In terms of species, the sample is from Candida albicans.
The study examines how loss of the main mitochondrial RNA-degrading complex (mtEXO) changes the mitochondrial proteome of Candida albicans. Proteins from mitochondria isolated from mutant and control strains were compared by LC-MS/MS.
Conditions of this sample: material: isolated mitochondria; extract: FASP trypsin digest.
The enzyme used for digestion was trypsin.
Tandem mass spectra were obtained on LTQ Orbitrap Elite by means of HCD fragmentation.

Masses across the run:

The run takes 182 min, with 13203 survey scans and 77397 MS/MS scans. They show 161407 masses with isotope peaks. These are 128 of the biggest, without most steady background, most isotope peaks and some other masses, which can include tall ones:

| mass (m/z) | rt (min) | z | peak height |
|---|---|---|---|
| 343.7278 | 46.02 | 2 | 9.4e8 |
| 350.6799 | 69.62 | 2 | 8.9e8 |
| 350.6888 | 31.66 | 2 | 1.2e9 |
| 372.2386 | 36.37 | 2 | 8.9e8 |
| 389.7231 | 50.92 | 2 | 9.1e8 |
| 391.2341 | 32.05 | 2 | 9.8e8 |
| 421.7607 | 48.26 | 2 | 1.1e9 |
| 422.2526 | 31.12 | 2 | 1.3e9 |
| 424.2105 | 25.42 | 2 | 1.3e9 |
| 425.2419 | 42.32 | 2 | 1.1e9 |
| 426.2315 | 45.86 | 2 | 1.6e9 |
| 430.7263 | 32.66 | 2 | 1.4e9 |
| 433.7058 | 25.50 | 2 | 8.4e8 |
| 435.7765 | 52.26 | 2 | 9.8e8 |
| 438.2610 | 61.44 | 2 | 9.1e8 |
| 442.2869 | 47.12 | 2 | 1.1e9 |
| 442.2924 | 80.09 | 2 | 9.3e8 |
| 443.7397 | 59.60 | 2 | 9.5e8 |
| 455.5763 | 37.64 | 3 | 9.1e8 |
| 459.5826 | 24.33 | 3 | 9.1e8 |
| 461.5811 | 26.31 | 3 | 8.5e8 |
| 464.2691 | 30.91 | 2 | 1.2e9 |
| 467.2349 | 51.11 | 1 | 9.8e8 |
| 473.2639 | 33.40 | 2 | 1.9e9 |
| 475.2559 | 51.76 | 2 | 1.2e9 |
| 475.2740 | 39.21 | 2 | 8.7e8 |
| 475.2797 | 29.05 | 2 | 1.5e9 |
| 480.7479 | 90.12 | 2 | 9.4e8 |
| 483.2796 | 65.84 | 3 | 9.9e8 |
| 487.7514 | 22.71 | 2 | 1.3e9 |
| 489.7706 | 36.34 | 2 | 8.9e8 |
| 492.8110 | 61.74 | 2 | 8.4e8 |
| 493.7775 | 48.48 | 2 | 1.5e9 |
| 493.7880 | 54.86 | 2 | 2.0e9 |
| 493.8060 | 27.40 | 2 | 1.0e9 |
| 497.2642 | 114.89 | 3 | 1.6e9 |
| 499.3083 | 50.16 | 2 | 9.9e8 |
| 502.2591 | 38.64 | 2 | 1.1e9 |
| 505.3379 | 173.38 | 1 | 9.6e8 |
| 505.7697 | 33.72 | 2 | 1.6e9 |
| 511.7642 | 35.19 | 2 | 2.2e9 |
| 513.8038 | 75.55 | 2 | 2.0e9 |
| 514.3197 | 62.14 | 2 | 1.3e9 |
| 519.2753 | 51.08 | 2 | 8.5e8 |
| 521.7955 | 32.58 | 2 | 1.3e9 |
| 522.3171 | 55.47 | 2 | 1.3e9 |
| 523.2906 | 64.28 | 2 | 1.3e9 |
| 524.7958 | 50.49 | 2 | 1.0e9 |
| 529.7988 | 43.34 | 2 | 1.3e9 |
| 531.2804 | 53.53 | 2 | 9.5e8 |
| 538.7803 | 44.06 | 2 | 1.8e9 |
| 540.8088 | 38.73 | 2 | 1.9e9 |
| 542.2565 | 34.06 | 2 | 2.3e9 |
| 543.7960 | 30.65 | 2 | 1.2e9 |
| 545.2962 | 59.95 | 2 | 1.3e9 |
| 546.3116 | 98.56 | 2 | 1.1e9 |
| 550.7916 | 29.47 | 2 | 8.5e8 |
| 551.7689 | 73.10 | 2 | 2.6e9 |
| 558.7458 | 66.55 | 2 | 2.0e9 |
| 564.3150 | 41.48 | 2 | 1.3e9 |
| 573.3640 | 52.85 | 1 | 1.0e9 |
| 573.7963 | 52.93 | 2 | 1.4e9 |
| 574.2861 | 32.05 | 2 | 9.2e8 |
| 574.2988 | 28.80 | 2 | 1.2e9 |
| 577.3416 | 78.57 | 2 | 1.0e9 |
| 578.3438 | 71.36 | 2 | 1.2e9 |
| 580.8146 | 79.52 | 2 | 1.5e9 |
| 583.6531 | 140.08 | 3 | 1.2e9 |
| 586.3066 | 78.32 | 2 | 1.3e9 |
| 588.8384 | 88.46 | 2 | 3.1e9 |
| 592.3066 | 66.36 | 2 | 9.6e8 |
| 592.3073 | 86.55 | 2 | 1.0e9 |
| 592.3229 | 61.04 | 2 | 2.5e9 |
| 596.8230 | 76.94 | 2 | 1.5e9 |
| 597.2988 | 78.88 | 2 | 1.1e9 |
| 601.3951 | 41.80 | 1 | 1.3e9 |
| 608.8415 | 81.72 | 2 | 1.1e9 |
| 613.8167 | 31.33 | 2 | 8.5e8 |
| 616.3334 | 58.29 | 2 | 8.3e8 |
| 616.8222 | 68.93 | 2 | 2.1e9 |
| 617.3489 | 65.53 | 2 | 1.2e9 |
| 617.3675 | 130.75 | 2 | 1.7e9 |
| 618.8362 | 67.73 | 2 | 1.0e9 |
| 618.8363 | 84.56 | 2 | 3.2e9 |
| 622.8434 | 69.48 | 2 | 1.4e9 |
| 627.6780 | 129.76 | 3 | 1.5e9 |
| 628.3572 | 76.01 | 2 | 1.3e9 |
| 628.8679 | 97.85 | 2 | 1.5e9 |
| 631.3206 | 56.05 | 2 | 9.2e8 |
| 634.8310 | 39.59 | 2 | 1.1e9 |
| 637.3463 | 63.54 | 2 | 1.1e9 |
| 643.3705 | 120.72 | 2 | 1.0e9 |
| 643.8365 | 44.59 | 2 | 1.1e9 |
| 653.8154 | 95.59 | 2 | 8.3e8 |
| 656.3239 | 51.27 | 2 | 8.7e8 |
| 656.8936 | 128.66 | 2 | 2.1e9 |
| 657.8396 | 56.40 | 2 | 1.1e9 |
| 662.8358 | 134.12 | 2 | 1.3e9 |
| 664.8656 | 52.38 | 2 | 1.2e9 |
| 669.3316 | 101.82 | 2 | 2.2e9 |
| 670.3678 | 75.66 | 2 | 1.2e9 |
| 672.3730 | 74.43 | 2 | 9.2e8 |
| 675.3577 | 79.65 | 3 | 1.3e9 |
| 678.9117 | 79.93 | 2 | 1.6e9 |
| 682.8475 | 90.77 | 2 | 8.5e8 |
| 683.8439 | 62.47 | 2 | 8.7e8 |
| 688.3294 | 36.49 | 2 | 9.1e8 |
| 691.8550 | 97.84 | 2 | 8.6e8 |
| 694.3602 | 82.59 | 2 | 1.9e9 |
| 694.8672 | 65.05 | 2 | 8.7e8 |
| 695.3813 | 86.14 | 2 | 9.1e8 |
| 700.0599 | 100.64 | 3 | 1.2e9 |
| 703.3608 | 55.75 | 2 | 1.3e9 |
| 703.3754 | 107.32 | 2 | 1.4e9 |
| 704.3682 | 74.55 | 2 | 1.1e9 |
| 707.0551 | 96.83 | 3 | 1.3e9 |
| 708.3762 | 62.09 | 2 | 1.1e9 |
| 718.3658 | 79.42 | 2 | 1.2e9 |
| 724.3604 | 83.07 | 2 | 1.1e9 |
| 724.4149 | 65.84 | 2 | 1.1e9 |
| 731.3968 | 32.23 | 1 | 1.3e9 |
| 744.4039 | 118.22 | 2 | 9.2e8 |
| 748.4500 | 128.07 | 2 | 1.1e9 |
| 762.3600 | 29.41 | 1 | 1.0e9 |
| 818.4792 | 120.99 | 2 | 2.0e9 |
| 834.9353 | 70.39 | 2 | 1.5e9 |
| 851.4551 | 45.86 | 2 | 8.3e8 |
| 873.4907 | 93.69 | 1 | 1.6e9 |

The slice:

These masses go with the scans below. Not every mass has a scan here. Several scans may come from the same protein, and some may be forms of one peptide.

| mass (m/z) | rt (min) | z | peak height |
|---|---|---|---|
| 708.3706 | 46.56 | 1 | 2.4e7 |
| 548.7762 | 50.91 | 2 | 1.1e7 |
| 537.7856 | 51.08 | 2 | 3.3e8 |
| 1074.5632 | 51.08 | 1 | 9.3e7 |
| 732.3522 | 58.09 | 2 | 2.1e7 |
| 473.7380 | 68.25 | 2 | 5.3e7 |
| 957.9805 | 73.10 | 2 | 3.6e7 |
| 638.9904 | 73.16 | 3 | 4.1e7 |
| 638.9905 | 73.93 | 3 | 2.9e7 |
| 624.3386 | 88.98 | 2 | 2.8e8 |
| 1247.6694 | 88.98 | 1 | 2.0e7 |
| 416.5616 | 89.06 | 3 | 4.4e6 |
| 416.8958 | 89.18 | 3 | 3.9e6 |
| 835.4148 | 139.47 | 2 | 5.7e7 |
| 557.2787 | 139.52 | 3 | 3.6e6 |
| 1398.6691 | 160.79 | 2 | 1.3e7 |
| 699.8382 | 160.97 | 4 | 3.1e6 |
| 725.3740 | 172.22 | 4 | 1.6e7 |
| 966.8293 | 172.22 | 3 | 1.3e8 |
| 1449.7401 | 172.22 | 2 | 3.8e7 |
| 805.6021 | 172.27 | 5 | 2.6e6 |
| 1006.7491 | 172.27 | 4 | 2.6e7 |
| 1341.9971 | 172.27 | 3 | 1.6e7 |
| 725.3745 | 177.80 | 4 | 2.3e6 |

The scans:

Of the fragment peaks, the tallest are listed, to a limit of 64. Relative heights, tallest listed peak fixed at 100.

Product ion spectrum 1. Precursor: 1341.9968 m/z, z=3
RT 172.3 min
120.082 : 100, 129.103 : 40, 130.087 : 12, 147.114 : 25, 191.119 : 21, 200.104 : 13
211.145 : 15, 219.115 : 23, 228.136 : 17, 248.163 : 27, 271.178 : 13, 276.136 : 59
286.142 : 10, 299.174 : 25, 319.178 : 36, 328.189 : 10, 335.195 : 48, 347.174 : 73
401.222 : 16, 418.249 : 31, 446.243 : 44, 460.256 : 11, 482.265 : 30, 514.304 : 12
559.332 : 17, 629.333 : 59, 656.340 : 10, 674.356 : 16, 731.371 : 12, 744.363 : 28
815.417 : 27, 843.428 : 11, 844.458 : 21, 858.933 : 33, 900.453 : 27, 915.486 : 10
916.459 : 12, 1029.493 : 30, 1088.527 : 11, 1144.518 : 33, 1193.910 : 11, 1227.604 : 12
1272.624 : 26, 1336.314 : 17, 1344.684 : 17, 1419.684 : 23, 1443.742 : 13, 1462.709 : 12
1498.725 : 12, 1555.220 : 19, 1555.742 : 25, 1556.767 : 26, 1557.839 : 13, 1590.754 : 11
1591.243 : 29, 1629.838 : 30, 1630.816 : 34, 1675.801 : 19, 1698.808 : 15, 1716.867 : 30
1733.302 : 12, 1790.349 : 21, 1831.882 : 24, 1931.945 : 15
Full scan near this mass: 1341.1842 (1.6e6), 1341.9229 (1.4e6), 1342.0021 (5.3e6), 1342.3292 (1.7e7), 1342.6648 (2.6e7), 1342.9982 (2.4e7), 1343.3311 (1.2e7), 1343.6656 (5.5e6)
ID: FAGAVLDGLAGEKDVIEC[Carbamidomethyl]TFVDSPLFKDEGVDFFSTK [near certain]
Source protein: Malate dehydrogenase (MDH1-1, Q5AMP4)
Peak annotations: 120.082 immonium F; 129.103 y1-18; 130.087 y1-17; 147.114 y1; 191.119 a2; 200.104 int AGA; 211.145 int PL; 219.115 b2; 228.136 int GAV; 248.163 y2; 276.136 b3; 286.142 int LDG; 299.174 int AGAV; 319.178 a4; 328.189 int VLD; 335.195 y3; 347.174 b4; 418.249 a5; 446.243 b5; 482.265 y4; 559.332 b6; 629.333 y5; 656.340 b7-18; 674.356 b7; 731.371 b8; 744.363 y6; 815.417 y14^2; 843.428 y7; 844.458 b9; 858.933 y15^2; 900.453 y8; 915.486 b10; 916.459 y16^2; 1029.493 y9; 1088.527 b21-17^2; 1144.518 y10; 1272.624 y11; 1336.314 parent-17^3; 1344.684 b14; 1419.684 y12; 1443.742 b15; 1590.754 y28^2; 1591.243 y28^2 13C; 1629.838 y14; 1675.801 y30^2; 1716.867 y15; 1831.882 y16

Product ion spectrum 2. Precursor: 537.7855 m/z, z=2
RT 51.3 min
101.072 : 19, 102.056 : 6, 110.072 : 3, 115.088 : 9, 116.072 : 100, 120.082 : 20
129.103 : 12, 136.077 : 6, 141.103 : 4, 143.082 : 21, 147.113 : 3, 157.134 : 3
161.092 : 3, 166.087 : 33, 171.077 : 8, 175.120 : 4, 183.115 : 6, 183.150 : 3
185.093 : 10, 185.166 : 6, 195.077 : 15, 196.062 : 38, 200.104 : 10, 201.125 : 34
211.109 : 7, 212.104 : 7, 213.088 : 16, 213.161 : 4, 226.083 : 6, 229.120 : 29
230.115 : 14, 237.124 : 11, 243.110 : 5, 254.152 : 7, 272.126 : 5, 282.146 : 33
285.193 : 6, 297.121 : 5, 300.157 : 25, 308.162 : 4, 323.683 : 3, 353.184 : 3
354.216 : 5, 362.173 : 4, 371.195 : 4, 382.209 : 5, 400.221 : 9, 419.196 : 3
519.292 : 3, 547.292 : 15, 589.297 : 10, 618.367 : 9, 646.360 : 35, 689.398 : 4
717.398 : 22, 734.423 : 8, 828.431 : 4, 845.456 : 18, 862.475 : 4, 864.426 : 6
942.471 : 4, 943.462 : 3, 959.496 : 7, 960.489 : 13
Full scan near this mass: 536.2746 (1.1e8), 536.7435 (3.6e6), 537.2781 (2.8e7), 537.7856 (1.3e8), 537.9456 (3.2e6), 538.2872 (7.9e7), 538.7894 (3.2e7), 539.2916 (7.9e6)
ID: KGVDFVAQNP [near certain]
Source protein: Malate dehydrogenase (MDH1-1, Q5AMP4)
Peak annotations: 101.072 immonium Q; 116.072 y1; 120.082 immonium F; 212.104 y2-18; 213.088 y2-17; 230.115 y2; 272.126 int GVD; 285.193 b3; 323.683 b6^2; 362.173 int VDF; 382.209 b4-18; 400.221 b4; 419.196 int GVDF; 519.292 a5; 547.292 b5; 618.367 a6; 646.360 b6; 689.398 a7; 717.398 b7; 828.431 b8-17; 845.456 b8; 942.471 b9-17; 959.496 b9

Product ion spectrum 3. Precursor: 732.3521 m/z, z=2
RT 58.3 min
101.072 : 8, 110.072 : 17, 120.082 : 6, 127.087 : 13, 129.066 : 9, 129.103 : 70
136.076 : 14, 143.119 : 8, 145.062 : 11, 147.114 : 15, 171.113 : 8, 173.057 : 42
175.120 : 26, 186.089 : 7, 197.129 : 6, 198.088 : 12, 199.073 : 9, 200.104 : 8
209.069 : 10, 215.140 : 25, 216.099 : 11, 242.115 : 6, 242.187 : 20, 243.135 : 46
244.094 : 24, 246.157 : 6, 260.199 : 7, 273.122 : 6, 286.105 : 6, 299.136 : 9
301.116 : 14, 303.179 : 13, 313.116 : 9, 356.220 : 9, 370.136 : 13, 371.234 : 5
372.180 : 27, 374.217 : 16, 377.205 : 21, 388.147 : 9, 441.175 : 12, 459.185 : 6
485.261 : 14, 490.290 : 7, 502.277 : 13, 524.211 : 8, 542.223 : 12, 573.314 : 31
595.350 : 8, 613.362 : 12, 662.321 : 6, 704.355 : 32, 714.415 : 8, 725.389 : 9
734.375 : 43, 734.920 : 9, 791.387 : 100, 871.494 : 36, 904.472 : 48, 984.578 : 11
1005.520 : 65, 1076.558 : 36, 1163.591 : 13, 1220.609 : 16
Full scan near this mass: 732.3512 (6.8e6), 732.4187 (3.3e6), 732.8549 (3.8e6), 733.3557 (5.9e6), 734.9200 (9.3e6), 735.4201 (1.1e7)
ID: DGAGSATLSMAQAGAR [near certain]
Source protein: Malate dehydrogenase (MDH1-1, Q5AMP4)
Peak annotations: 101.072 immonium Q; 129.066 int GA; 145.062 a2; 173.057 b2; 175.120 y1; 186.089 int GAG; 197.129 int TL-18; 200.104 int AQ; 215.140 int TL; 216.099 a3; 244.094 b3; 246.157 y2; 273.122 a4; 301.116 b4; 303.179 y3; 370.136 b5-18; 374.217 y4; 388.147 b5; 441.175 b6-18; 459.185 b6; 502.277 y5; 542.223 b7-18; 573.314 y6; 704.355 y7; 791.387 y8; 904.472 y9; 1005.520 y10; 1076.558 y11; 1163.591 y12; 1220.609 y13

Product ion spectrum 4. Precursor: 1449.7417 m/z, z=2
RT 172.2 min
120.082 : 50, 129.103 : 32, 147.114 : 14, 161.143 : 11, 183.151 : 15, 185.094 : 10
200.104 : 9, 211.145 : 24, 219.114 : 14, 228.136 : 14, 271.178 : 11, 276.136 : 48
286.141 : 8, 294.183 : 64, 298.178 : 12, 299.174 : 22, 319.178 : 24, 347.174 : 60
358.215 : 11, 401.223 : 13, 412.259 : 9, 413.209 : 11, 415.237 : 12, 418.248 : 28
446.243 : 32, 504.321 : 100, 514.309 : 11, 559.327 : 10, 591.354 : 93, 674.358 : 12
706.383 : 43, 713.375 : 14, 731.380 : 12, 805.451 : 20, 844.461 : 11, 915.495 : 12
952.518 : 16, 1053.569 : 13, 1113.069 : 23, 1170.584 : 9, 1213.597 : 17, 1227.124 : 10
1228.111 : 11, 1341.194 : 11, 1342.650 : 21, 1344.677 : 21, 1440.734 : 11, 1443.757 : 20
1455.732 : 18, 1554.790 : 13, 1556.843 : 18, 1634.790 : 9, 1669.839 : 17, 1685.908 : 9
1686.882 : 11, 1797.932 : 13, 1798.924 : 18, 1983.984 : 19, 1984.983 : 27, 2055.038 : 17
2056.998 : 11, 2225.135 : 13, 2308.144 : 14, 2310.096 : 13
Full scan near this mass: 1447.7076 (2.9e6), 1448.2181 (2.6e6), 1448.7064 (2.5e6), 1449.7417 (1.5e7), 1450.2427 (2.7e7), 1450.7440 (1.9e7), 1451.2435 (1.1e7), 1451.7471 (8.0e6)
Relative to scan 1, the neutral mass is about 1125.50 Da lighter. Shared peaks include scan 1's b6, b7, b8, b9, b10, b14, b15 and y1. Shifted by that mass, divided by the ion's charge: that scan's y12 to 294.183 (y2 here), y15 to 591.354 (y5 here), y16 to 706.383 (y6 here), y30^2 to 1113.069 (y20^2 here).
ID: FAGAVLDGLAGEKDVIEC[Carbamidomethyl]TFVDSPLFK [near certain]
Source protein: Malate dehydrogenase (MDH1-1, Q5AMP4)
Peak annotations: 120.082 immonium F; 129.103 y1-18; 147.114 y1; 183.151 int PL-28; 185.094 int SP; 200.104 int AGA; 211.145 int PL; 219.114 b2; 228.136 int GAV; 276.136 b3; 286.141 int LDG; 294.183 y2; 298.178 int SPL; 299.174 int AGAV; 319.178 a4; 347.174 b4; 358.215 int PLF; 413.209 int DSPL; 418.248 a5; 446.243 b5; 504.321 y4; 559.327 b6; 591.354 y5; 674.358 b7; 706.383 y6; 713.375 b8-18; 731.380 b8; 805.451 y7; 844.461 b9; 915.495 b10; 952.518 y8; 1053.569 y9; 1113.069 y20^2; 1170.584 y21^2; 1213.597 y10; 1227.124 y22^2; 1342.650 y11; 1344.677 b14; 1440.734 parent-18^2; 1443.757 b15; 1455.732 y12; 1554.790 y13; 1556.843 b16; 1669.839 y14; 1797.932 y15; 1798.924 y15 13C; 1983.984 y17; 1984.983 y17 13C; 2055.038 y18; 2225.135 y20; 2308.144 b22

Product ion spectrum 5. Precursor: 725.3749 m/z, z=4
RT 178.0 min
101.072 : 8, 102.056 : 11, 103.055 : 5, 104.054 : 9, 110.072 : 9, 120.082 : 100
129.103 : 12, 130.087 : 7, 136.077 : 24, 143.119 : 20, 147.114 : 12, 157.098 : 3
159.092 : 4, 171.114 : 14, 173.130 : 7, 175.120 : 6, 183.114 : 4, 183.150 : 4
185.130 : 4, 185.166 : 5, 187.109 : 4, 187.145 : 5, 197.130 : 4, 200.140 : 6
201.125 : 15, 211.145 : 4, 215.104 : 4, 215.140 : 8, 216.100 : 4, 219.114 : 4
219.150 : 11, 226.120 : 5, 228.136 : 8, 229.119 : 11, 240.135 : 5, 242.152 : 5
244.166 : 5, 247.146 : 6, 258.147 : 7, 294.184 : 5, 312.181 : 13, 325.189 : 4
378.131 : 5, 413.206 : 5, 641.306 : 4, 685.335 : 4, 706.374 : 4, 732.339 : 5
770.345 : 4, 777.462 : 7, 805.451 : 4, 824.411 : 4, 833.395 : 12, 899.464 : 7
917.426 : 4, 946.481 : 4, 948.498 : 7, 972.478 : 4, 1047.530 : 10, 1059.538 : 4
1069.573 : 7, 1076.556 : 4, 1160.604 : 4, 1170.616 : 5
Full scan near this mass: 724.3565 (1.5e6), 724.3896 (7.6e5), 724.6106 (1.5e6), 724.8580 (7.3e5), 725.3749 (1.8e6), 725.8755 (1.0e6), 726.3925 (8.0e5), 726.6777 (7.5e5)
Same neutral mass as scan 4, at another charge, but 6 min later. Recurring here: scan 4's b2, y1, y2 and y7.
ID: FAGAVLDGLAGEKDVIEC[Carbamidomethyl]TFVDSPLFK [toss-up]
Source protein: Malate dehydrogenase (MDH1-1, Q5AMP4), if the peptide is right
Peak annotations: 102.056 immonium E; 120.082 immonium F; 129.103 y1-18; 130.087 y1-17; 147.114 y1; 219.114 b2; 228.136 int GAV; 242.152 int GLA; 294.184 y2; 413.206 int DSPL; 805.451 y7; 899.464 y15^2; 1047.530 b20^2

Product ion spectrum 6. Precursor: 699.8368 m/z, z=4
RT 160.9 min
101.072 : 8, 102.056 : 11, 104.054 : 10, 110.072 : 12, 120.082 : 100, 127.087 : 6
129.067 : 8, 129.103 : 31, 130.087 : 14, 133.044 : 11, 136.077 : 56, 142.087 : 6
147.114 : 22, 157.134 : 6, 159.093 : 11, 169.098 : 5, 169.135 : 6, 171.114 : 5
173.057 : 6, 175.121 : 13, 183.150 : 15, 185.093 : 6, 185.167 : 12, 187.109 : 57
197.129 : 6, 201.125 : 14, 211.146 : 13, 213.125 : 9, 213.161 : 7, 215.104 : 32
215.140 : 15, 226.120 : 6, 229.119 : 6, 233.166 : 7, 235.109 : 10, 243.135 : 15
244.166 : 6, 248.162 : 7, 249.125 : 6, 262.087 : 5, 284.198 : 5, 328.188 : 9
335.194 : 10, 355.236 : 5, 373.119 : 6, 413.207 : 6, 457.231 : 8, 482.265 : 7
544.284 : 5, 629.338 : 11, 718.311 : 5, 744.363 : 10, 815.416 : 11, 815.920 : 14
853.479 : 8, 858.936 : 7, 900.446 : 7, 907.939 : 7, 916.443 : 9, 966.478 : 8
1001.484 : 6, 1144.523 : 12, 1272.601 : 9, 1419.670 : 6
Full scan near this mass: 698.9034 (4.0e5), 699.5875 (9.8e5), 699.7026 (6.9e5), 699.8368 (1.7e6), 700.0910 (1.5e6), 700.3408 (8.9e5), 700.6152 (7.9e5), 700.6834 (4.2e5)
ID: DVIEC[Carbamidomethyl]TFVDSPLFKDEGVDFFSTK as its M+1 isotope [near certain]
Source protein: Malate dehydrogenase (MDH1-1, Q5AMP4)
Peak annotations: 102.056 immonium E; 120.082 immonium F; 129.103 y1-18; 130.087 y1-17; 133.044 immonium C(cam); 147.114 y1; 159.093 y3-18^2; 183.150 int PL-28; 185.093 int SP; 185.167 int VI-28; 187.109 a2; 211.146 int PL; 213.161 int VI; 215.104 b2; 215.140 int IE-28; 235.109 int FS; 243.135 int IE; 248.162 y2; 249.125 int TF; 262.087 int C[Carbamidomethyl]T; 328.188 b3; 335.194 y3; 413.207 y7-18^2; 457.231 b4; 482.265 y4; 629.338 y5; 718.311 b6; 744.363 y6; 815.416 y14^2; 815.920 y14^2 13C; 858.936 y15^2; 900.446 y8; 907.939 y16-17^2; 916.443 y16^2; 1144.523 y10; 1419.670 y12

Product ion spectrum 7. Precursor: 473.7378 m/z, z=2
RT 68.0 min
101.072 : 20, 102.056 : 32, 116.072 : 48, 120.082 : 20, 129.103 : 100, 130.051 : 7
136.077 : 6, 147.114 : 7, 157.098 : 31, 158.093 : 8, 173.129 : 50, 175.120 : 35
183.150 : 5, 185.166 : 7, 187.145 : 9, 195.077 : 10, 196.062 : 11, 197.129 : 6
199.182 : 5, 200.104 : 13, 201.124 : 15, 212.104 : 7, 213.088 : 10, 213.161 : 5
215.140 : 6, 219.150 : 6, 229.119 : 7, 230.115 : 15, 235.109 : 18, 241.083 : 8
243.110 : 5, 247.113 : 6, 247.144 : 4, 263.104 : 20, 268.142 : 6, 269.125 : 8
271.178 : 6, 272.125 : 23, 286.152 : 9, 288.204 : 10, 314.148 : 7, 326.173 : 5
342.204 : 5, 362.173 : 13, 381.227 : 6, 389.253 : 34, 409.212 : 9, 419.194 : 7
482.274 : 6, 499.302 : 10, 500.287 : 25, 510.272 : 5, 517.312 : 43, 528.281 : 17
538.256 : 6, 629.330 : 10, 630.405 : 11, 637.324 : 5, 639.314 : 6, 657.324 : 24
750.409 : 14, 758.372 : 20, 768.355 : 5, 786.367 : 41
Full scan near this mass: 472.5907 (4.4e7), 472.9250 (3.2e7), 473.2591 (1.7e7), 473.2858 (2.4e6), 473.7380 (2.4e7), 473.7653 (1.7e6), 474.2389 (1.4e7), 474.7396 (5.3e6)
Compared with scan 2, the neutral mass is about 128.10 Da lighter. Recurring here: that scan's y1 and y2. Shifted by that mass: that scan's b3 to 157.098 (b2 here), b4 to 272.125 (b3 here), b5 to 419.194 (b4 here).
ID: GVDFVAQNP [likely]
Source protein: Malate dehydrogenase (MDH1-1, Q5AMP4), if the peptide is right
Peak annotations: 101.072 immonium Q; 116.072 y1; 120.082 immonium F; 129.103 a2; 157.098 b2; 212.104 y2-18; 213.088 y2-17; 230.115 y2; 272.125 b3; 314.148 int AQN; 362.173 int VDF; 419.194 b4; 528.281 y5

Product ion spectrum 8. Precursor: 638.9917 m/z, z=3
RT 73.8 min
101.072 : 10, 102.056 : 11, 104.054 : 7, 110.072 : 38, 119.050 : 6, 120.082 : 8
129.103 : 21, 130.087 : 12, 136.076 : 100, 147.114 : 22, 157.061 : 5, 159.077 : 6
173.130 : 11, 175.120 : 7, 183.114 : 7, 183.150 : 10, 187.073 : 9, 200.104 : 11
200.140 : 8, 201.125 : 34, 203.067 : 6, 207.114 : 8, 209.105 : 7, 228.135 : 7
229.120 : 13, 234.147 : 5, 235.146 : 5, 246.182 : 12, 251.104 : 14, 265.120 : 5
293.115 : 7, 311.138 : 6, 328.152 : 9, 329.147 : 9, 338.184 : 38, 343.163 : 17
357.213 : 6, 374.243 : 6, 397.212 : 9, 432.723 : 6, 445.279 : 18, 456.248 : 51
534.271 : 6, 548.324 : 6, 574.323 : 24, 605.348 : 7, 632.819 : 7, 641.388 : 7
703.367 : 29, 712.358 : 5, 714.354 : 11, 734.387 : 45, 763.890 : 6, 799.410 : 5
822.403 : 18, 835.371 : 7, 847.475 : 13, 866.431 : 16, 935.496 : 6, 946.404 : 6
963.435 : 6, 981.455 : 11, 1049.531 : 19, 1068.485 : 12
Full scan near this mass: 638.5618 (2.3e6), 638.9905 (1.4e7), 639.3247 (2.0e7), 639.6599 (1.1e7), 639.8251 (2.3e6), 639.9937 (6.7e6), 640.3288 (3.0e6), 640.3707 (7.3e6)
ID: TVHPIGEISDYEEAQVK [near certain]
Source protein: Malate dehydrogenase (MDH1-1, Q5AMP4)
Peak annotations: 101.072 immonium Q; 102.056 immonium E; 110.072 immonium H; 129.103 y1-18; 130.087 y1-17; 136.076 immonium Y; 147.114 y1; 159.077 int GE-28; 173.130 a2; 183.114 b2-18; 187.073 int GE; 200.104 int AQ; 200.140 int QV-28; 201.125 b2; 203.067 int SD; 228.135 int QV; 246.182 y2; 265.120 int YE-28; 293.115 int YE; 311.138 int EAQ-18; 329.147 int EAQ; 338.184 b3; 357.213 y3-17; 374.243 y3; 397.212 int PIGE; 445.279 y4; 548.324 b5; 574.323 y5; 605.348 b6; 703.367 y6; 734.387 b7; 847.475 b8; 866.431 y7; 981.455 y8; 1049.531 b10; 1068.485 y9

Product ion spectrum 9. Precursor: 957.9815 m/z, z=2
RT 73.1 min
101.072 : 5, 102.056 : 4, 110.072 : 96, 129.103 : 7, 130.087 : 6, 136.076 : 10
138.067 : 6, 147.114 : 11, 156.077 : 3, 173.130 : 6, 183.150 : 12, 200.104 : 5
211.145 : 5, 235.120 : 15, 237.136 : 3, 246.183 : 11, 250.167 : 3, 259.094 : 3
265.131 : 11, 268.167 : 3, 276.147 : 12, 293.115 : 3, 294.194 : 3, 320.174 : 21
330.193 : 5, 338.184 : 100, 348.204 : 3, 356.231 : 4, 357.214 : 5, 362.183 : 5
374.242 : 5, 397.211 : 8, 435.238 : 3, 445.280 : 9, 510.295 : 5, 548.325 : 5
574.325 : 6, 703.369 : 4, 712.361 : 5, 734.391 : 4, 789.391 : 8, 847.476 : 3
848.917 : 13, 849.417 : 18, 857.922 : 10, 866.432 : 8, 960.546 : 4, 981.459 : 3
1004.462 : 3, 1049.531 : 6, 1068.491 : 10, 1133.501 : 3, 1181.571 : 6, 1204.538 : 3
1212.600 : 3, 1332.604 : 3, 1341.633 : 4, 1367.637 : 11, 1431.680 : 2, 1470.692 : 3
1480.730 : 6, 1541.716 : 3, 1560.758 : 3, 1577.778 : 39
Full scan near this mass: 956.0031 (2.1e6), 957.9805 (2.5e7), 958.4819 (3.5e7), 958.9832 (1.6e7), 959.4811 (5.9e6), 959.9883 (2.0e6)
The same neutral mass as scan 8, at another charge. The peaks in common include that scan's y2, y3, y4, y5, y6, y7, y8 and y9.
ID: TVHPIGEISDYEEAQVK [near certain]
Source protein: Malate dehydrogenase (MDH1-1, Q5AMP4)
Peak annotations: 101.072 immonium Q; 102.056 immonium E; 110.072 immonium H; 129.103 y1-18; 130.087 y1-17; 136.076 immonium Y; 147.114 y1; 173.130 a2; 183.150 int PI-28; 200.104 int AQ; 211.145 int PI; 235.120 int HP; 237.136 int VH; 246.183 y2; 259.094 int EE; 268.167 int PIG; 293.115 int YE; 320.174 b3-18; 338.184 b3; 348.204 int HPI; 356.231 y3-18; 357.214 y3-17; 374.242 y3; 397.211 int PIGE; 435.238 b4; 445.280 y4; 510.295 int PIGEI; 548.325 b5; 574.325 y5; 703.369 y6; 734.391 b7; 789.391 y14^2; 847.476 b8; 848.917 y15-18^2; 849.417 y15-17^2; 857.922 y15^2; 866.432 y7; 981.459 y8; 1049.531 b10; 1068.491 y9; 1181.571 y10; 1212.600 b11; 1341.633 b12; 1367.637 y12; 1470.692 b13; 1480.730 y13; 1541.716 b14; 1560.758 y14-17; 1577.778 y14

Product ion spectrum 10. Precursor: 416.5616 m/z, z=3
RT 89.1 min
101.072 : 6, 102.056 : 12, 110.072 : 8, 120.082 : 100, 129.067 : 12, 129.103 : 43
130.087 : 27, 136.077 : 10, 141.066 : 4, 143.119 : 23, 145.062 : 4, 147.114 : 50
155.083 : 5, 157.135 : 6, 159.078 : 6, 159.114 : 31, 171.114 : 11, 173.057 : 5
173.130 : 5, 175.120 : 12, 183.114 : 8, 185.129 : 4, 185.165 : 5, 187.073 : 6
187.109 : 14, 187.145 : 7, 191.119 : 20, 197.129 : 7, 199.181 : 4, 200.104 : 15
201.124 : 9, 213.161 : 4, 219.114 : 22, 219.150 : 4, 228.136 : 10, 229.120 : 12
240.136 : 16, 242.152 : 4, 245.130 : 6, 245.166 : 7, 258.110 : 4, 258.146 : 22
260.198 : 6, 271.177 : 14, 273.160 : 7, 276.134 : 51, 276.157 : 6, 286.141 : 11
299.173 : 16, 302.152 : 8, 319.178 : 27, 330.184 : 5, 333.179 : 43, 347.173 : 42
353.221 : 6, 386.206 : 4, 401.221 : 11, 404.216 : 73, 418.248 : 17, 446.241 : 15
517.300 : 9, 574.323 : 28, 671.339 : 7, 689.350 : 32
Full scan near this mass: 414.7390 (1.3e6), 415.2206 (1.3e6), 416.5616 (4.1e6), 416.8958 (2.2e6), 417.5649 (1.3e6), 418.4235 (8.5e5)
Relative to scan 4, the neutral mass is about 1650.81 Da lighter. The peaks in common include that scan's b2, b3, b4, b5 and y1. Shifted by that mass: scan 4's y17 to 333.179 (y3 here), y20 to 574.323 (y6 here).
ID: FAGAVLDGLAGEK [near certain]
Source protein: Malate dehydrogenase (MDH1-1, Q5AMP4)
Peak annotations: 101.072 int AG-28; 102.056 immonium E; 120.082 immonium F; 129.067 int AG; 129.103 y1-18; 130.087 y1-17; 143.119 int AV-28; 145.062 int DG-28; 147.114 y1; 157.135 int LA-28; 159.078 int GE-28; 171.114 int AV; 173.057 int DG; 185.129 int LA; 185.165 int VL-28; 187.073 int GE; 191.119 a2; 200.104 int AGA; 201.124 int LD-28; 213.161 int VL; 219.114 b2; 228.136 int GAV; 229.120 int LD; 242.152 int GLA; 258.110 int AGE; 258.146 y2-18; 276.134 b3; 276.157 y2; 286.141 int LDG; 299.173 int AGAV; 319.178 a4; 333.179 y3; 347.173 b4; 386.206 y4-18; 404.216 y4; 418.248 a5; 446.241 b5; 517.300 y5; 574.323 y6; 671.339 y7-18; 689.350 y7

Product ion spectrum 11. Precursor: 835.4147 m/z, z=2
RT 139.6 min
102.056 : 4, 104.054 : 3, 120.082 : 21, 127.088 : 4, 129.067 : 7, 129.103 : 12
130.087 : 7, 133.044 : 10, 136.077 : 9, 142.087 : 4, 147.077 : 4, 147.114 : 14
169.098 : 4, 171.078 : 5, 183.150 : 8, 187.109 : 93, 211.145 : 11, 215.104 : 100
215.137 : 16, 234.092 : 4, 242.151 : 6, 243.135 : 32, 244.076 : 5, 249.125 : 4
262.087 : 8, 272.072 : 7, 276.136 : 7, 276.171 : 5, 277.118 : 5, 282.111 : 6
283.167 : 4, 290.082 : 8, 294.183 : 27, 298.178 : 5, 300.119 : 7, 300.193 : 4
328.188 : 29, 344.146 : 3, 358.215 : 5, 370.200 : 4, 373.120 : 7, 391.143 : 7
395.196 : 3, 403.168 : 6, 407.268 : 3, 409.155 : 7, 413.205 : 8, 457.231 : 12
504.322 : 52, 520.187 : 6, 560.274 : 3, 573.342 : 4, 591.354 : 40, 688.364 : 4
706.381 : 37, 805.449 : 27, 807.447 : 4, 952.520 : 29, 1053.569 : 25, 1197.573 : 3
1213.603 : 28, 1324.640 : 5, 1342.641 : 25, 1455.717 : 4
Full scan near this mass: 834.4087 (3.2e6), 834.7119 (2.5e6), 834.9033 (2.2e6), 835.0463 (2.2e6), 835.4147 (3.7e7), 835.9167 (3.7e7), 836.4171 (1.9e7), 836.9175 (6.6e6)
Compared with scan 4, the neutral mass is about 1228.65 Da lighter. Shared peaks include that scan's y5, y6, y7, y8, y9, y10, y11 and y12. Shifted by that mass: scan 4's b15 to 215.104 (b2 here), b16 to 328.188 (b3 here).
ID: DVIEC[Carbamidomethyl]TFVDSPLFK [near certain]
Source protein: Malate dehydrogenase (MDH1-1, Q5AMP4)
Peak annotations: 102.056 immonium E; 120.082 immonium F; 129.103 y1-18; 130.087 y1-17; 133.044 immonium C(cam); 147.114 y1; 183.150 int PL-28; 187.109 a2; 211.145 int PL; 215.104 b2; 234.092 int C[Carbamidomethyl]T-28; 243.135 int IE; 244.076 int C[Carbamidomethyl]T-18; 249.125 int TF; 262.087 int C[Carbamidomethyl]T; 272.072 int EC[Carbamidomethyl]-18; 276.171 y2-18; 282.111 int DSP-18; 290.082 int EC[Carbamidomethyl]; 294.183 y2; 298.178 int SPL; 300.119 int DSP; 300.193 a3; 328.188 b3; 358.215 int PLF; 391.143 int C[Carbamidomethyl]TF-18; 403.168 int IEC[Carbamidomethyl]; 407.268 y3; 409.155 int C[Carbamidomethyl]TF; 413.205 int DSPL; 457.231 b4; 504.322 y4; 573.342 y5-18; 591.354 y5; 688.364 y6-18; 706.381 y6; 805.449 y7; 952.520 y8; 1053.569 y9; 1213.603 y10; 1324.640 y11-18; 1342.641 y11; 1455.717 y12

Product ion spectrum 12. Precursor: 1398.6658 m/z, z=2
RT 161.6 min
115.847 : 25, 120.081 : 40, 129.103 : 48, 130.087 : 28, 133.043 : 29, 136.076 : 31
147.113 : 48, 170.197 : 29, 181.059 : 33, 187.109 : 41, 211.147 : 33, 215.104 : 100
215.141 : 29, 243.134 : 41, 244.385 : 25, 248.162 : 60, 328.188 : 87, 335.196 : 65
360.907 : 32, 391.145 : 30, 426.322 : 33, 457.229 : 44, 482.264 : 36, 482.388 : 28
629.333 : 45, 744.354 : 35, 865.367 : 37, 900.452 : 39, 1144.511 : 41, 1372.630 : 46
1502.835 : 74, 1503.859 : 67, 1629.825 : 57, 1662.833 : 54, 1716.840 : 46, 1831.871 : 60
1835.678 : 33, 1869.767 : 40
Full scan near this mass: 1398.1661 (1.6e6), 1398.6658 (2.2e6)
ID: DVIEC[Carbamidomethyl]TFVDSPLFKDEGVDFFSTK as its M+1 isotope [near certain]
Source protein: Malate dehydrogenase (MDH1-1, Q5AMP4)
Peak annotations: 120.081 immonium F; 129.103 y1-18; 130.087 y1-17; 133.043 immonium C(cam); 147.113 y1; 187.109 a2; 211.147 int PL; 215.104 b2; 215.141 int IE-28; 243.134 int IE; 248.162 y2; 328.188 b3; 335.196 y3; 457.229 b4; 482.264 y4; 629.333 y5; 744.354 y6; 865.367 b7; 900.452 y8; 1144.511 y10; 1629.825 y14; 1716.840 y15; 1831.871 y16

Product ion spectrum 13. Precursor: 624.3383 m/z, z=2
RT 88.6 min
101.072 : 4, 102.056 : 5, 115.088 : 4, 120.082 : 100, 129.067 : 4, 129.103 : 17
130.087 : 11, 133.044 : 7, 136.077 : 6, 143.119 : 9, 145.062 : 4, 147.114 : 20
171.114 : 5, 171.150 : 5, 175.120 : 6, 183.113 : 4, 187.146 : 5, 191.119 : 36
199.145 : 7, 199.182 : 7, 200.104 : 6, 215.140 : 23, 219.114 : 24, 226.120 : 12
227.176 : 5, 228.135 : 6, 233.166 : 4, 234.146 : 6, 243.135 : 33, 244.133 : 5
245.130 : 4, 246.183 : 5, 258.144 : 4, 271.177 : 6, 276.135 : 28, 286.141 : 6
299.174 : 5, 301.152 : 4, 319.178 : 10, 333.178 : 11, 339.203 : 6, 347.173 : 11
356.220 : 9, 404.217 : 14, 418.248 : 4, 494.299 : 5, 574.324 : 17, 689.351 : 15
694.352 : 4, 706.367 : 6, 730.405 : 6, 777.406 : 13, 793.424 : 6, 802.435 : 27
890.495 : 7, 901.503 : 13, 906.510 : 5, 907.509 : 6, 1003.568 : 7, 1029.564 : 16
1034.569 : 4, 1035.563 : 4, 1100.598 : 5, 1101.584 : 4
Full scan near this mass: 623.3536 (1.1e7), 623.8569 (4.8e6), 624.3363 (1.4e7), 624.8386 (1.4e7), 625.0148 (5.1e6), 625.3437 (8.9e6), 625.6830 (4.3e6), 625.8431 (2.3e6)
The same neutral mass as scan 10, at another charge and at about the same time. Shared peaks include scan 10's b2, b3, b4, y1, y3, y4, y6 and y7.
ID: FAGAVLDGLAGEK [near certain]
Source protein: Malate dehydrogenase (MDH1-1, Q5AMP4)
Peak annotations: 101.072 int AG-28; 102.056 immonium E; 120.082 immonium F; 129.067 int AG; 129.103 y1-18; 130.087 y1-17; 143.119 int AV-28; 147.114 y1; 171.114 int AV; 191.119 a2; 200.104 int AGA; 219.114 b2; 228.135 int GAV; 258.144 y2-18; 276.135 b3; 286.141 int LDG; 299.174 int AGAV; 319.178 a4; 333.178 y3; 347.173 b4; 404.217 y4; 574.324 y6; 689.351 y7; 802.435 y8; 901.503 y9; 1029.564 y11; 1100.598 y12
Likely interfering peptide: IPQIVLNYER, 2+, precursor 622.86. Ions: 175.120 y1; 339.203 b3; 694.352 y5; 793.424 y6; 906.510 y7; 1034.569 y8

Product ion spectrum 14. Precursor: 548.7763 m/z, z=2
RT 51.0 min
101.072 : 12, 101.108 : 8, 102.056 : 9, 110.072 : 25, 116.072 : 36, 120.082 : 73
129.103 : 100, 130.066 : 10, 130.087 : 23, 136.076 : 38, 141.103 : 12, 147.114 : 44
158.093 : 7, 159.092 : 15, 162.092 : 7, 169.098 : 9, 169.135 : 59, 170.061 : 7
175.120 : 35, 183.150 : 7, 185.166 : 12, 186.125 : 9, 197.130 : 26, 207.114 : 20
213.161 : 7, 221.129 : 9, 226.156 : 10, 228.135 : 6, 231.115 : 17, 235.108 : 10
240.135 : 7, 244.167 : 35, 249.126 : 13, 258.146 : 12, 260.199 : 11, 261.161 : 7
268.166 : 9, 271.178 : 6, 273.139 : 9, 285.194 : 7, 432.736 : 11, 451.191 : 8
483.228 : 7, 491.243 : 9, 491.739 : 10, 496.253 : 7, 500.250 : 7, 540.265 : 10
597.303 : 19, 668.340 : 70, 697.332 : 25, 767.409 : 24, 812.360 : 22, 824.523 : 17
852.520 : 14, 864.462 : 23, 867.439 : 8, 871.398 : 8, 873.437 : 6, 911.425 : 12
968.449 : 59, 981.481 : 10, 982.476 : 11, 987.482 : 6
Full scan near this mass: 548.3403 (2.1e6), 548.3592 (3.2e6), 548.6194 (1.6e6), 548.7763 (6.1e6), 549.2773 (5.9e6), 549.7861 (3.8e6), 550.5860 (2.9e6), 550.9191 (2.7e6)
Relative to scan 2, the neutral mass is about 21.98 Da heavier. Shared peaks include that scan's b3 and y1. Moved by the same mass: that scan's b6 to 668.340, b8 to 867.439, b9 to 981.481.
ID: KGVDFVAQNP, carrying a sodium ion in place of a proton (+21.982 Da) at an undetermined site [very likely]
Source protein: Malate dehydrogenase (MDH1-1, Q5AMP4)
Peak annotations: 101.072 immonium Q; 101.108 a1; 116.072 y1; 120.082 immonium F; 169.098 b2-17; 186.125 b2; 268.166 b3-17; 285.194 b3; 491.243 b9^2; 540.265 parent-17^2; 668.340 b6; 812.360 y7; 867.439 b8; 911.425 y8; 968.449 y9; 981.481 b9

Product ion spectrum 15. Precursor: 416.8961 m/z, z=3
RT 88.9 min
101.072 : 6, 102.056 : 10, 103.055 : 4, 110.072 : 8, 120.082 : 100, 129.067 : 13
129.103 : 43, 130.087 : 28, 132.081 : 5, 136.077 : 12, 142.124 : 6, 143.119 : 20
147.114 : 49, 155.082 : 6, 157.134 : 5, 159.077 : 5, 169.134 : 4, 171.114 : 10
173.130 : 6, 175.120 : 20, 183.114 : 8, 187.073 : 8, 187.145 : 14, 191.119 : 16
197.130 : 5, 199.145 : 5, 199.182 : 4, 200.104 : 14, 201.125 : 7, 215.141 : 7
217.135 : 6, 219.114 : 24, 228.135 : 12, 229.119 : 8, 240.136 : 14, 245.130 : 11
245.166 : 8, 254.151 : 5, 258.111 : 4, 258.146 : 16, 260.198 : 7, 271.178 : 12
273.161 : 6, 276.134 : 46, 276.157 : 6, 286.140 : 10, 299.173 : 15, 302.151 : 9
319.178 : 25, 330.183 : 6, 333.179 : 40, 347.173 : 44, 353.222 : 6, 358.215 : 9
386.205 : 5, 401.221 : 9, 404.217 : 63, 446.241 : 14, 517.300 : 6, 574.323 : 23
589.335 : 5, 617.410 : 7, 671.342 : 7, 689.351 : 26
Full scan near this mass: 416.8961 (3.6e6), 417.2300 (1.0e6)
ID: FAGAVLDGLAGEK as its M+1 isotope [near certain]
Source protein: Malate dehydrogenase (MDH1-1, Q5AMP4)
Peak annotations: 101.072 int AG-28; 102.056 immonium E; 120.082 immonium F; 129.067 int AG; 129.103 y1-18; 130.087 y1-17; 143.119 int AV-28; 147.114 y1; 159.077 int GE-28; 171.114 int AV; 187.073 int GE; 191.119 a2; 200.104 int AGA; 201.125 int LD-28; 219.114 b2; 228.135 int GAV; 229.119 int LD; 258.111 int AGE; 258.146 y2-18; 276.134 b3; 276.157 y2; 286.140 int LDG; 299.173 int AGAV; 319.178 a4; 333.179 y3; 347.173 b4; 386.205 y4-18; 404.217 y4; 446.241 b5; 517.300 y5; 574.323 y6; 671.342 y7-18; 689.351 y7

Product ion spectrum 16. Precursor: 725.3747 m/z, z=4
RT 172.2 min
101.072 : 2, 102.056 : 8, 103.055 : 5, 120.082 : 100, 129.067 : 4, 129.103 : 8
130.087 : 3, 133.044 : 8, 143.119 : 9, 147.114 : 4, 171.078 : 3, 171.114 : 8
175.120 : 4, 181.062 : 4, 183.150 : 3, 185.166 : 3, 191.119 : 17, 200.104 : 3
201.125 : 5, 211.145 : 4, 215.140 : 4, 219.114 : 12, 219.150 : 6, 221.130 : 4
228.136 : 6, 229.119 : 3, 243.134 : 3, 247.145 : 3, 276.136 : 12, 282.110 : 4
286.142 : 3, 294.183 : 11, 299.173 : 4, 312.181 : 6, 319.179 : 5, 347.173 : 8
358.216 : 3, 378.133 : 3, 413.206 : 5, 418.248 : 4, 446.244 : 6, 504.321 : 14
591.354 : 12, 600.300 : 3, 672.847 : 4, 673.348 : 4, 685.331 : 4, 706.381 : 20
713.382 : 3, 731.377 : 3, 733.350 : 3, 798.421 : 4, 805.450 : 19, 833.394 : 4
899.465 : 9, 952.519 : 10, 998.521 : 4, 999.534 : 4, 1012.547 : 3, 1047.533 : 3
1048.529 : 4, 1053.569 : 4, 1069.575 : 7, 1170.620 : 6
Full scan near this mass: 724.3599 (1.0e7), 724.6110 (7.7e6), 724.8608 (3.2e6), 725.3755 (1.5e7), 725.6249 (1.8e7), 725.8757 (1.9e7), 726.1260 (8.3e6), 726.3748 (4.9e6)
Same neutral mass as scan 4, at another charge and at about the same time. Recurring here: scan 4's y1, y2, y4, y5, y6, y7, y8 and y9.
ID: FAGAVLDGLAGEKDVIEC[Carbamidomethyl]TFVDSPLFK [near certain]
Source protein: Malate dehydrogenase (MDH1-1, Q5AMP4)
Peak annotations: 101.072 int AG-28; 102.056 immonium E; 120.082 immonium F; 129.067 int AG; 129.103 y1-18; 130.087 y1-17; 133.044 immonium C(cam); 143.119 int AV-28; 147.114 y1; 171.114 int AV; 183.150 int PL-28; 191.119 a2; 200.104 int AGA; 201.125 int LD-28; 211.145 int PL; 215.140 int IE-28; 219.114 b2; 219.150 int FV-28; 228.136 int GAV; 229.119 int LD; 243.134 int IE; 247.145 int FV; 276.136 b3; 286.142 int LDG; 294.183 y2; 299.173 int AGAV; 319.179 a4; 347.173 b4; 358.216 int PLF; 413.206 int DSPL; 418.248 a5; 446.244 b5; 504.321 y4; 591.354 y5; 672.847 b14^2; 673.348 b14^2 13C; 706.381 y6; 713.382 b15-18^2; 731.377 b8; 805.450 y7; 899.465 y15^2; 952.519 y8; 1053.569 y9

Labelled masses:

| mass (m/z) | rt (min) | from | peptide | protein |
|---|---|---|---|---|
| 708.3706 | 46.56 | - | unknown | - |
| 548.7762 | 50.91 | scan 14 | KGVDFVAQNP with a sodium ion in place of a proton (+21.982 Da) (unlocalised) | MDH1-1 |
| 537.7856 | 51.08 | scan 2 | KGVDFVAQNP | MDH1-1 |
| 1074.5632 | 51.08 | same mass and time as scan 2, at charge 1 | KGVDFVAQNP | MDH1-1 |
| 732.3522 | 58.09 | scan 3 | DGAGSATLSMAQAGAR | MDH1-1 |
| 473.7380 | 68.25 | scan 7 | GVDFVAQNP (uncertain) | MDH1-1, if the peptide is right |
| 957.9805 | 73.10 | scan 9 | TVHPIGEISDYEEAQVK | MDH1-1 |
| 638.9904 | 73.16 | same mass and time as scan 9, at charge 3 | TVHPIGEISDYEEAQVK | MDH1-1 |
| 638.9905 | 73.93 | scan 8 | TVHPIGEISDYEEAQVK | MDH1-1 |
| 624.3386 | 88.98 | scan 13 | FAGAVLDGLAGEK | MDH1-1 |
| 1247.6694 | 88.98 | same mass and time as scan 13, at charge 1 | FAGAVLDGLAGEK | MDH1-1 |
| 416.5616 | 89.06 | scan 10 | FAGAVLDGLAGEK | MDH1-1 |
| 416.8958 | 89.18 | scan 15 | FAGAVLDGLAGEK as its M+1 isotope | MDH1-1 |
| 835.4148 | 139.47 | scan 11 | DVIEC[Carbamidomethyl]TFVDSPLFK | MDH1-1 |
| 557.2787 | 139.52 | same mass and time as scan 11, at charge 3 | DVIEC[Carbamidomethyl]TFVDSPLFK | MDH1-1 |
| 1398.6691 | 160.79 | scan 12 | DVIEC[Carbamidomethyl]TFVDSPLFKDEGVDFFSTK as its M+1 isotope | MDH1-1 |
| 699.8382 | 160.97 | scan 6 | DVIEC[Carbamidomethyl]TFVDSPLFKDEGVDFFSTK as its M+1 isotope | MDH1-1 |
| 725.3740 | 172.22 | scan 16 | FAGAVLDGLAGEKDVIEC[Carbamidomethyl]TFVDSPLFK | MDH1-1 |
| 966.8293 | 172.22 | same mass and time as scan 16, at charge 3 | FAGAVLDGLAGEKDVIEC[Carbamidomethyl]TFVDSPLFK | MDH1-1 |
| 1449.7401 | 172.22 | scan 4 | FAGAVLDGLAGEKDVIEC[Carbamidomethyl]TFVDSPLFK | MDH1-1 |
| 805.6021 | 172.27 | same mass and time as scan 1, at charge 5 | FAGAVLDGLAGEKDVIEC[Carbamidomethyl]TFVDSPLFKDEGVDFFSTK | MDH1-1 |
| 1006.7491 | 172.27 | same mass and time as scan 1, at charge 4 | FAGAVLDGLAGEKDVIEC[Carbamidomethyl]TFVDSPLFKDEGVDFFSTK | MDH1-1 |
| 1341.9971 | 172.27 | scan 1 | FAGAVLDGLAGEKDVIEC[Carbamidomethyl]TFVDSPLFKDEGVDFFSTK | MDH1-1 |
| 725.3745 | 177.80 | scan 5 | FAGAVLDGLAGEKDVIEC[Carbamidomethyl]TFVDSPLFK (uncertain) | MDH1-1, if the peptide is right |

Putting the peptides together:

- Scans 1, 2, 3, 4, 6, 8, 9, 10, 11, 12, 13, 14, 15 and 16: 8 peptides of Malate dehydrogenase (MDH1-1, Q5AMP4). These scans cover residues 233-285, 295-311 and 323-332 of its 332 residues. Scans 5 and 7 may belong here too.